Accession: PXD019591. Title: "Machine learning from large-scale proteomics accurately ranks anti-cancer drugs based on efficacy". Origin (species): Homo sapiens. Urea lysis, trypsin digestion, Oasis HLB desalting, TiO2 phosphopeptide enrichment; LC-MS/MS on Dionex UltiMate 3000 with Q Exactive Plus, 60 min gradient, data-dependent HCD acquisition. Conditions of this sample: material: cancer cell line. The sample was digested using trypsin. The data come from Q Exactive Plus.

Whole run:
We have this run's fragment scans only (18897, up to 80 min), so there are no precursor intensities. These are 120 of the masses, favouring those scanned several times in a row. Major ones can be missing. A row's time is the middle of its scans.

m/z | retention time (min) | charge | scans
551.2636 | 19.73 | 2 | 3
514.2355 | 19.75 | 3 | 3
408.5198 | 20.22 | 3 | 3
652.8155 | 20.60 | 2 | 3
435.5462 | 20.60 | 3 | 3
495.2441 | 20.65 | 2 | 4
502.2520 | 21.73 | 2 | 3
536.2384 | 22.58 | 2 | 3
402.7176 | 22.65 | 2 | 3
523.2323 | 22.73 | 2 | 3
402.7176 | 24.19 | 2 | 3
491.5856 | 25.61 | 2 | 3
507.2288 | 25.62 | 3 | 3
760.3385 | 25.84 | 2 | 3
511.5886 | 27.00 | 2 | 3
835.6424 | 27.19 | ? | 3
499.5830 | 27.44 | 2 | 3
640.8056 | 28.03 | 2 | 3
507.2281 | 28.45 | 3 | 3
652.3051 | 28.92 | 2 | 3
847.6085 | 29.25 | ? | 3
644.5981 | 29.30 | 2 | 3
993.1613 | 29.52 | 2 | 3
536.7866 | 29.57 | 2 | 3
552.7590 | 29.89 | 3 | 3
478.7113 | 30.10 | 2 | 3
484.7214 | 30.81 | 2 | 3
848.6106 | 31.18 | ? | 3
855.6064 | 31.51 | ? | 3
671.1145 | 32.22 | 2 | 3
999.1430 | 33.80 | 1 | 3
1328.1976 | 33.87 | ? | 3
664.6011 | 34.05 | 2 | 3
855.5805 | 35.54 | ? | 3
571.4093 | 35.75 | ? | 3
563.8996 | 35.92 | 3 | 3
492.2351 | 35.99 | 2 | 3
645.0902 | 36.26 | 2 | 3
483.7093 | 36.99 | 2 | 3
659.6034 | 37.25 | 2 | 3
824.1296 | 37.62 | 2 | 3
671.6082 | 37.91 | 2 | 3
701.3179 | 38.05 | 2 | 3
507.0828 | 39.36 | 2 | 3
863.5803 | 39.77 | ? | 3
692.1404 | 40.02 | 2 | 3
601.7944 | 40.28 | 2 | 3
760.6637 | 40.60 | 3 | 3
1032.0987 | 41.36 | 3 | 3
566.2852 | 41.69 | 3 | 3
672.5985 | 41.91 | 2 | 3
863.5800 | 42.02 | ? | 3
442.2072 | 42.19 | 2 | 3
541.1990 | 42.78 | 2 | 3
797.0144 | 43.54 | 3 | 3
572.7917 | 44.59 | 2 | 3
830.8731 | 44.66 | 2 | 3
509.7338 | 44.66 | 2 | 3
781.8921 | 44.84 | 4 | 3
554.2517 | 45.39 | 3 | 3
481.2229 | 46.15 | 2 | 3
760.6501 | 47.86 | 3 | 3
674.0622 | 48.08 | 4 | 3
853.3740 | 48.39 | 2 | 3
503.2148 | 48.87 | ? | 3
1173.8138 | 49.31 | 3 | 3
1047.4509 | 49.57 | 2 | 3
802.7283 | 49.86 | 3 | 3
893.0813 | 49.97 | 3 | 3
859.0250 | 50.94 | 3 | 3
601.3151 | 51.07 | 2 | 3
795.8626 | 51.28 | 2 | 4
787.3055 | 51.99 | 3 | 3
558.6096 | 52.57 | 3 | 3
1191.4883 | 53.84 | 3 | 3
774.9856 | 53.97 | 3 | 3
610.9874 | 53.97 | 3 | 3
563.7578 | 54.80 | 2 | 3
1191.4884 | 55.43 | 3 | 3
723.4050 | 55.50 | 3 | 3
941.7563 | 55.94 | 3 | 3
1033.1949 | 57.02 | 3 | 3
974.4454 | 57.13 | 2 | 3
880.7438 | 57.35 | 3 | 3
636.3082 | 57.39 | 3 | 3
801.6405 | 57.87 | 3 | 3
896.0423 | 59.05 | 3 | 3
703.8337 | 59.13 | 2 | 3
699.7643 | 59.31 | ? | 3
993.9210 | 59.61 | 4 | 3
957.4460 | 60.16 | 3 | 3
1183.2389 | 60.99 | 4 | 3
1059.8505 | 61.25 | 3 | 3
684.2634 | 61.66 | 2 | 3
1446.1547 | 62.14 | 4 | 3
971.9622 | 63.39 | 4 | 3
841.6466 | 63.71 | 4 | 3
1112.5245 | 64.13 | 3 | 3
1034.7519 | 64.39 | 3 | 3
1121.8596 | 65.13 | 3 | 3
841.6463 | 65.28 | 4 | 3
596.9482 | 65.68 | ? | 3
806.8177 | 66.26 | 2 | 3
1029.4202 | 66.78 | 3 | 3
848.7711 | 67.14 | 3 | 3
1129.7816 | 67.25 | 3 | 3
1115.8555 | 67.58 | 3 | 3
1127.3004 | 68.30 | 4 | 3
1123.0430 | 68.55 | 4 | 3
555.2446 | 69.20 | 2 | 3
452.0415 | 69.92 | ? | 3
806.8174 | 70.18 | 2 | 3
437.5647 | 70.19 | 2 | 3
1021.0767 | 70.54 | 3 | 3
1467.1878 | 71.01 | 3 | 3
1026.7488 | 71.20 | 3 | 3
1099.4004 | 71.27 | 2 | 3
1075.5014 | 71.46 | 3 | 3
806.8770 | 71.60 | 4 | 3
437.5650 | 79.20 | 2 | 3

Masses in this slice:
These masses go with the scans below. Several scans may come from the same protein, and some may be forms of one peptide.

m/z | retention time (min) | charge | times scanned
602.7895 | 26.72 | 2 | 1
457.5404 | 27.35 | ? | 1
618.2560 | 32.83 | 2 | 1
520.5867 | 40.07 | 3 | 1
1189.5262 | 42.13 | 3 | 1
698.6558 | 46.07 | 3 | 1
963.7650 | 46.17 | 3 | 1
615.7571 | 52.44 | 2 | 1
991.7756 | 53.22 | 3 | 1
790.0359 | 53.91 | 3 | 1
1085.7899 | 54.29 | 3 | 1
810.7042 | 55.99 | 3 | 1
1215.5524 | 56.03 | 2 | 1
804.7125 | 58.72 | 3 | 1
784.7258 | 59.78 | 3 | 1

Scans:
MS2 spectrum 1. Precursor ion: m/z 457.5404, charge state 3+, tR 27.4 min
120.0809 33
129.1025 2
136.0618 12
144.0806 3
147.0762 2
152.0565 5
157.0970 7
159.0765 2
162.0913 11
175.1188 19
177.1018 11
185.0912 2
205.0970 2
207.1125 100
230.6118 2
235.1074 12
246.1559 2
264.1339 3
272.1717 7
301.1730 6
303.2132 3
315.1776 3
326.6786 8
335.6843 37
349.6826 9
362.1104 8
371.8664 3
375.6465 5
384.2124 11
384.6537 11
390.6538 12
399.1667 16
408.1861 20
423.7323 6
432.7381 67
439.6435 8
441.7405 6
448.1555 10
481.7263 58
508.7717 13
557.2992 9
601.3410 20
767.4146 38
Leading candidate: SFSSPPS(ph)PSNKR
Reliability: 99%
Alternatives: -
From: Uncharacterized protein C6orf132 (C6orf132, Q5T0Z8)
Peaks accounted for:
120.0809 → F immonium
157.0970 → SP-CO internal
175.1188 → y1
185.0912 → SP internal
207.1125 → a2
235.1074 → b2
301.1730 → y5(2+)
303.2132 → y2
335.6843 → y6-H3PO4(2+)
362.1104 → PPS(ph) internal
384.2124 → y7-H3PO4(2+)
432.7381 → y8-H3PO4(2+)
481.7263 → y8(2+)
601.3410 → y5
767.4146 → y7-H3PO4

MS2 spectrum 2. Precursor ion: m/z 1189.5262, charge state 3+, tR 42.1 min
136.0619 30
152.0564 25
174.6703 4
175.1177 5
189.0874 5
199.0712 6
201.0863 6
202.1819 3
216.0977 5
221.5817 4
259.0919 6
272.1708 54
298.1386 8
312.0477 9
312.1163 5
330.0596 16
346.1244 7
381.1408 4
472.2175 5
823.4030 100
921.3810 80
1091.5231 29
Leading candidate: unidentified

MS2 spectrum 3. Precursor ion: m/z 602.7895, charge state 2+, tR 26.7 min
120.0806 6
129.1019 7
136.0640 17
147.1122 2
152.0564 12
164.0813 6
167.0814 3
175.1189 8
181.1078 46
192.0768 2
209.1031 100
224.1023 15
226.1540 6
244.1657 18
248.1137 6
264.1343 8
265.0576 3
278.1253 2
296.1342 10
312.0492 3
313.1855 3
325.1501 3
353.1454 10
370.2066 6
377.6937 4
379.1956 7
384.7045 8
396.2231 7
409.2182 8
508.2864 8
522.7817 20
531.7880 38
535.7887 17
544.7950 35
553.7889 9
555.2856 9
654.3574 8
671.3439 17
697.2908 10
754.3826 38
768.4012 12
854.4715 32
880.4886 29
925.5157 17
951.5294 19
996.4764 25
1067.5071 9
Leading candidate: HASLVGQTS(ph)PK
Reliability: 85%
Alternatives: HASLVGQT(ph)SPK (10%)
Localization is not certain.
From: Nucleolar protein 58 (NOP58, Q9Y2X3)
Fragments explained for the leading candidate:
129.1019 → y1-H2O
147.1122 → y1
181.1078 → a2
209.1031 → b2
226.1540 → y2-H2O
244.1657 → y2
278.1253 → b3-H2O
296.1342 → b3
313.1855 → y3-H3PO4
409.2182 → b4
508.2864 → b5
697.2908 → y6
996.4764 → y9
1067.5071 → y10

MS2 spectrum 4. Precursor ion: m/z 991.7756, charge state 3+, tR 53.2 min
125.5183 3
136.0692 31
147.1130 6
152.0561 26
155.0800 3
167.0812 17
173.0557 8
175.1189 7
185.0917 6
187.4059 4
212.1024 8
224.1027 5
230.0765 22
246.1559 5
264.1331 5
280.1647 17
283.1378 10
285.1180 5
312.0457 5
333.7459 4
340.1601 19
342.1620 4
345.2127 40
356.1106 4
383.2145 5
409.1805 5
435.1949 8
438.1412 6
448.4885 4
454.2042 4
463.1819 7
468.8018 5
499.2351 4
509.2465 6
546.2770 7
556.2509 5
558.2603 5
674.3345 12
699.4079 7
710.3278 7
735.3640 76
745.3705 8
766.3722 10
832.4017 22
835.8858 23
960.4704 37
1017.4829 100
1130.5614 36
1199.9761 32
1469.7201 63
Leading candidate: TS(ph)PGQFGALGAC(cam)YNPGGQLGGASAGAYHAR
Reliability: 75%
Alternatives: T(ph)SPGQFGALGAC(cam)YNPGGQLGGASAGAYHAR (10%)
Localization is not certain.
From: Forkhead box protein E1 (FOXE1, O00358)
Fragments explained for the leading candidate:
155.0800 → PG internal
175.1189 → y1
212.1024 → NP internal
246.1559 → y2
283.1378 → PGQ internal
340.1601 → PGGQ internal
383.2145 → y3
438.1412 → C(cam)YN internal
509.2465 → y11(2+)
546.2770 → y4
674.3345 → y6
735.3640 → y16(2+)
745.3705 → y7
832.4017 → y8
960.4704 → y10
1017.4829 → y11
1130.5614 → y12
1469.7201 → y16

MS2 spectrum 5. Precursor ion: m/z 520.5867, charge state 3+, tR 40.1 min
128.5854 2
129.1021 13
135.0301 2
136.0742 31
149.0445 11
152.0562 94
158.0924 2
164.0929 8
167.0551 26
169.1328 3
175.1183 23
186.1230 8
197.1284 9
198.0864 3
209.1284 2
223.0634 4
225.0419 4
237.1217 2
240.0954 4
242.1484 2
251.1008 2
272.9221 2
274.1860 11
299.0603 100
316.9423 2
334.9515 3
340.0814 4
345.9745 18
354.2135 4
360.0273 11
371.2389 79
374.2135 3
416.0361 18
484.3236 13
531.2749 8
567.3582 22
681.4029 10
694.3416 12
Leading candidate: KLSDSYSNT(ph)LPVR
Reliability: 90%
Alternatives: KLSDSYS(ph)NTLPVR (5%)
Localization is not certain.
From: BAR/IMD domain-containing adapter protein 2 (BAIAP2, Q9UQB8)
Fragments explained for the leading candidate:
136.0742 → Y immonium
158.0924 → y1-NH3
175.1183 → y1
186.1230 → y3(2+)
274.1860 → y2
354.2135 → y3-NH3
371.2389 → y3
484.3236 → y4
531.2749 → b5
567.3582 → y5-H3PO4
681.4029 → y6-H3PO4
694.3416 → b6

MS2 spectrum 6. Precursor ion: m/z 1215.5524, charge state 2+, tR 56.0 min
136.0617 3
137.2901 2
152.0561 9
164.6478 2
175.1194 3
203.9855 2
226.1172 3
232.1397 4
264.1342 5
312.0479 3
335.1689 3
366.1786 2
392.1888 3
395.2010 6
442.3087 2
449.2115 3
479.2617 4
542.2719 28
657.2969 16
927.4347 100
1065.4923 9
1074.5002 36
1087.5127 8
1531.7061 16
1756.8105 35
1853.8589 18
Leading candidate: LAGPAS(ph)PPAGGSSGGVETTVDFYGR
Reliability: 90%
Alternatives: -
From: Forkhead box protein E1 (FOXE1, O00358)
Peaks accounted for:
175.1194 → y1
226.1172 → AGP internal
232.1397 → y2
395.2010 → y3
479.2617 → b6-H3PO4
542.2719 → y4
657.2969 → y5
927.4347 → y19(2+)
1074.5002 → y23-H3PO4(2+)
1087.5127 → y9
1531.7061 → y15
1756.8105 → y18
1853.8589 → y19

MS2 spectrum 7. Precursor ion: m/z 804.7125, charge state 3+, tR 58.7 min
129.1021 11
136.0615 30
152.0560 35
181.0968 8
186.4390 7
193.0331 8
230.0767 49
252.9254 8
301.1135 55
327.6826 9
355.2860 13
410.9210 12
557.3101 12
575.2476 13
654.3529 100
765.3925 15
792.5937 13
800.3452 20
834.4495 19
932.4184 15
Leading candidate: DNAVPGAPSFQDPAIPT(ph)PPPSTR
Reliability: 60%
Alternatives: -
From: Homeobox and leucine zipper protein Homez (HOMEZ, Q8IX15), if the peptide is right
Peaks accounted for:
230.0767 → b2
301.1135 → b3
327.6826 → y6(2+)
557.3101 → y5
575.2476 → PSFQD internal
654.3529 → y6
834.4495 → y8-H3PO4
932.4184 → y8

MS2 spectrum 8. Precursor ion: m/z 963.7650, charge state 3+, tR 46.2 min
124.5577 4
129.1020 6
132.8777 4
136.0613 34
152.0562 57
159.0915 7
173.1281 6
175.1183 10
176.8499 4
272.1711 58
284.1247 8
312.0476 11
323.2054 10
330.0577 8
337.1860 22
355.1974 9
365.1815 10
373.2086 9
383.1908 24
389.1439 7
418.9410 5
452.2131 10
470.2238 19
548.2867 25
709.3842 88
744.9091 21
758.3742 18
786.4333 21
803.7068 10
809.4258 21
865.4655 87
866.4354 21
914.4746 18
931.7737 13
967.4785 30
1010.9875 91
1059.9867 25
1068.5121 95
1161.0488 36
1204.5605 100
Leading candidate: (pyro)-QATVSWDSGGSDEAPPKPSRPGYPS(ph)PR
Reliability: 80%
Alternatives: (pyro)-QATVSWDSGGSDEAPPKPS(ph)RPGYPSPR (10%)
Localization is not certain.
From: Focal adhesion kinase 1 (PTK2, Q05397)
Fragments explained for the leading candidate:
159.0915 → W immonium
175.1183 → y1
272.1711 → y2
284.1247 → b3
323.2054 → PPK internal
355.1974 → a4
365.1815 → b4-H2O
383.1908 → b4
389.1439 → SWD internal
452.2131 → b5-H2O
470.2238 → b5
548.2867 → y10-H3PO4(2+)
709.3842 → y13-H3PO4(2+)
744.9091 → y14-H3PO4(2+)
758.3742 → y13(2+)
809.4258 → y15-H3PO4(2+)
967.4785 → y19-H3PO4(2+)
1010.9875 → y20-H3PO4(2+)
1059.9867 → y20(2+)
1068.5121 → y21-H3PO4(2+)

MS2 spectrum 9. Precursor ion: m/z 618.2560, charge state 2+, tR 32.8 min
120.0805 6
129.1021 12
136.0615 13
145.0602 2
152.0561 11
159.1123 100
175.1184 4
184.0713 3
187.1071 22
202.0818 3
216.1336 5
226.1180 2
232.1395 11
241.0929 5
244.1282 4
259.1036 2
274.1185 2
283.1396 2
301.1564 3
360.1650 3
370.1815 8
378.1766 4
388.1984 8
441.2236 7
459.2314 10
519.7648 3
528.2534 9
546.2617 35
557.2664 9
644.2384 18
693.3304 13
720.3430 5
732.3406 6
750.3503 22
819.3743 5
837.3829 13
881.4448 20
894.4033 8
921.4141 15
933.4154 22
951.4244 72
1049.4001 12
Leading candidate: GSGYGGLTGGSS(ph)R
Reliability: 45%
Alternatives: GSGYGGLTGGS(ph)SR (45%); GSGYGGLT(ph)GGSSR (5%)
Localization is not certain.
From: CLIP-associating protein 1 (CLASP1, Q7Z460)
Fragments explained for the leading candidate:
145.0602 → b2
175.1184 → y1
184.0713 → b3-H2O
202.0818 → b3
388.1984 → y4-H3PO4
546.2617 → y6-H3PO4
644.2384 → y6
894.4033 → b11

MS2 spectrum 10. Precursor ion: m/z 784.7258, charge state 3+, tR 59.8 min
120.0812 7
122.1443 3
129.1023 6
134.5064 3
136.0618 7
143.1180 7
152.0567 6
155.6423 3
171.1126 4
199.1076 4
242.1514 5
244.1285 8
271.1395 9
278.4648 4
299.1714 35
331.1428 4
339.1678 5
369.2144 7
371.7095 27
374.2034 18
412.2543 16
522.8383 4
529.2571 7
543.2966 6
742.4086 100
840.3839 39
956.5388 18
Leading candidate: AVQLMQQVASNGATLPSALS(ph)ASK
Reliability: 50%
Alternatives: AVQLMQQVASNGATLPSALSAS(ph)K (35%)
Localization is not certain.
From: BAR/IMD domain-containing adapter protein 2 (BAIAP2, Q9UQB8)
Fragments explained for the leading candidate:
129.1023 → y1-H2O
143.1180 → a2
171.1126 → b2
242.1514 → QL internal
299.1714 → b3
369.2144 → LPSA internal
371.7095 → y8-H3PO4(2+)
374.2034 → y4-H3PO4
412.2543 → b4
543.2966 → b5
742.4086 → y8-H3PO4
840.3839 → y8
956.5388 → y10-H3PO4

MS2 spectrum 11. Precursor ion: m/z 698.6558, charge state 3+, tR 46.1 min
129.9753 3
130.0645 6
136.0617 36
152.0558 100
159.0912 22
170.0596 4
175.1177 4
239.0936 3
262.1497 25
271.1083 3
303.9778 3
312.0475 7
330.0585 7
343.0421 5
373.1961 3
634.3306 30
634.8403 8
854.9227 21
Leading candidate: WTDGSLS(ph)PPAKEPLASDSR
Reliability: 75%
Alternatives: WTDGS(ph)LSPPAKEPLASDSR (10%)
Localization is not certain.
From: Rho guanine nucleotide exchange factor 11 (ARHGEF11, O15085)
Fragments explained for the leading candidate:
159.0912 → W immonium
175.1177 → y1
262.1497 → y2
373.1961 → y7(2+)
634.3306 → y12(2+)
854.9227 → y17-H3PO4(2+)

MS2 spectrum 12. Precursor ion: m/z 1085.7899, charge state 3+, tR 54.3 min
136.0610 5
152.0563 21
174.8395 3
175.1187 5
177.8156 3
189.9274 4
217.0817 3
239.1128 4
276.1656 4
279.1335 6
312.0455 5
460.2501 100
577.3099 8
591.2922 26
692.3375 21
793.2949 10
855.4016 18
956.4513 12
Leading candidate: THAVS(ph)VSETDDYAEIIDEEDTYTMPSTR
Reliability: 40%
Alternatives: THAVSVS(ph)ETDDYAEIIDEEDTYTMPSTR (25%); THAVSVSET(ph)DDYAEIIDEEDTYTMPSTR (15%); THAVSVSETDDY(ph)AEIIDEEDTYTMPSTR (5%)
Localization is not certain.
From: Focal adhesion kinase 1 (PTK2, Q05397)
Fragments explained for the leading candidate:
175.1187 → y1
217.0817 → SE internal
239.1128 → b2
276.1656 → y2
460.2501 → y4
577.3099 → b6-H3PO4
591.2922 → y5
692.3375 → y6
855.4016 → y7
956.4513 → y8

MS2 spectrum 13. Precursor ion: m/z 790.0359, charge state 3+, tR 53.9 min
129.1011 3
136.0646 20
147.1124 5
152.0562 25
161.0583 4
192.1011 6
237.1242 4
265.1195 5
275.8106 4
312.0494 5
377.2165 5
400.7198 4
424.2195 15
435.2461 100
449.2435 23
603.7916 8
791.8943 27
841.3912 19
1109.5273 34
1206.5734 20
Leading candidate: YTPPTQPPIS(ph)PPYQEAC(cam)TLK
Reliability: 85%
Alternatives: -
From: tRNA (cytidine(32)/guanosine(34)-2'-O)-methyltransferase (FTSJ1, Q9UET6)
Peaks accounted for:
129.1011 → y1-H2O
147.1124 → y1
237.1242 → a2
265.1195 → b2
424.2195 → PPTQ internal
603.7916 → y10(2+)
791.8943 → y14-H3PO4(2+)
1109.5273 → y9
1206.5734 → y10

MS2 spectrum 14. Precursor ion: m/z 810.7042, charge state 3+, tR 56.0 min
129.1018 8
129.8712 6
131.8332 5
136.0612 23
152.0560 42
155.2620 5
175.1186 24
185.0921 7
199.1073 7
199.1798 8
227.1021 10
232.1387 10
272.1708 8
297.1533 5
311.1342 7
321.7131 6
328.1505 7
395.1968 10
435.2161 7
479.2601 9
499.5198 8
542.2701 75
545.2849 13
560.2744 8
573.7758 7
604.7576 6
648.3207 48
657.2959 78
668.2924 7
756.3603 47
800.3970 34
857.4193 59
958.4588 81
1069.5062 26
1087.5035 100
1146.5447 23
Same neutral mass as scan 6, at another charge and at about the same time. The peaks in common include scan 6's y1, y2, y3, y4, y5 and y9.
Leading candidate: LAGPAS(ph)PPAGGSSGGVETTVDFYGR
Reliability: 60%
Alternatives: LAGPASPPAGGS(ph)SGGVETTVDFYGR (15%); LAGPASPPAGGSS(ph)GGVETTVDFYGR (15%)
Localization is not certain.
From: Forkhead box protein E1 (FOXE1, O00358)
Fragments explained for the leading candidate:
175.1186 → y1
232.1387 → y2
297.1533 → AGPA internal
395.1968 → y3
479.2601 → b6-H3PO4
542.2701 → y4
657.2959 → y5
756.3603 → y6
857.4193 → y7
958.4588 → y8
1069.5062 → y9-H2O
1087.5035 → y9
1146.5447 → b15-H3PO4

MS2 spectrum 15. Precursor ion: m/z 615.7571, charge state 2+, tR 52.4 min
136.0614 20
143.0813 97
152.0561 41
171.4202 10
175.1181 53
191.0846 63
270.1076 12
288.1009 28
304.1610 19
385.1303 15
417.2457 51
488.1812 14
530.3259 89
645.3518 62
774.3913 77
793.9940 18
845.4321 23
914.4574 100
Leading candidate: SMS(ph)AEDLLER
Reliability: 95%
Alternatives: -
From: Protein Shroom3 (SHROOM3, Q8TF72)
Peaks accounted for:
175.1181 → y1
191.0846 → a2
288.1009 → b3-H3PO4
304.1610 → y2
417.2457 → y3
488.1812 → b5-H3PO4
530.3259 → y4
645.3518 → y5
774.3913 → y6
845.4321 → y7
914.4574 → y8-H3PO4

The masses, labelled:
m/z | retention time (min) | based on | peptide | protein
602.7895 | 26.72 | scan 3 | HASLVGQTS(ph)PK (site uncertain) | NOP58
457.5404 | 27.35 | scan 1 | SFSSPPS(ph)PSNKR | C6orf132
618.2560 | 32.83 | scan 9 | GSGYGGLTGGSS(ph)R (site uncertain) | CLASP1
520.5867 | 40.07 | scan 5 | KLSDSYSNT(ph)LPVR (site uncertain) | BAIAP2
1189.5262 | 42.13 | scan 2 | unassigned | -
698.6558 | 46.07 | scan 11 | WTDGSLS(ph)PPAKEPLASDSR (site uncertain) | ARHGEF11
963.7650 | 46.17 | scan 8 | (pyro)-QATVSWDSGGSDEAPPKPSRPGYPS(ph)PR (site uncertain) | PTK2
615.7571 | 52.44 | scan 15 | SMS(ph)AEDLLER | SHROOM3
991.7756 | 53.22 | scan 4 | TS(ph)PGQFGALGAC(cam)YNPGGQLGGASAGAYHAR (site uncertain) | FOXE1
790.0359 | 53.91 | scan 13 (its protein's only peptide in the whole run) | YTPPTQPPIS(ph)PPYQEAC(cam)TLK | FTSJ1 (rests on one peptide)
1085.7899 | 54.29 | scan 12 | THAVS(ph)VSETDDYAEIIDEEDTYTMPSTR (site uncertain) | PTK2
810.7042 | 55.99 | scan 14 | LAGPAS(ph)PPAGGSSGGVETTVDFYGR (site uncertain) | FOXE1
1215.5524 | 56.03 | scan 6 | LAGPAS(ph)PPAGGSSGGVETTVDFYGR | FOXE1
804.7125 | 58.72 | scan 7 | DNAVPGAPSFQDPAIPT(ph)PPPSTR (uncertain) | HOMEZ, if the peptide is right
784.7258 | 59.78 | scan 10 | AVQLMQQVASNGATLPSALS(ph)ASK (site uncertain) | BAIAP2

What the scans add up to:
- Scans 4, 6 and 14: 2 peptides of Forkhead box protein E1 (FOXE1, O00358). These scans cover residues 303-357 of its 373 residues.
- Scans 5 and 10: 2 peptides of BAR/IMD domain-containing adapter protein 2 (BAIAP2, Q9UQB8). These scans cover residues 240-262 and 332-344 of its 552 residues.
- Scans 8 and 12: 2 peptides of Focal adhesion kinase 1 (PTK2, Q05397). These scans cover residues 386-413 and 698-724 of its 1052 residues.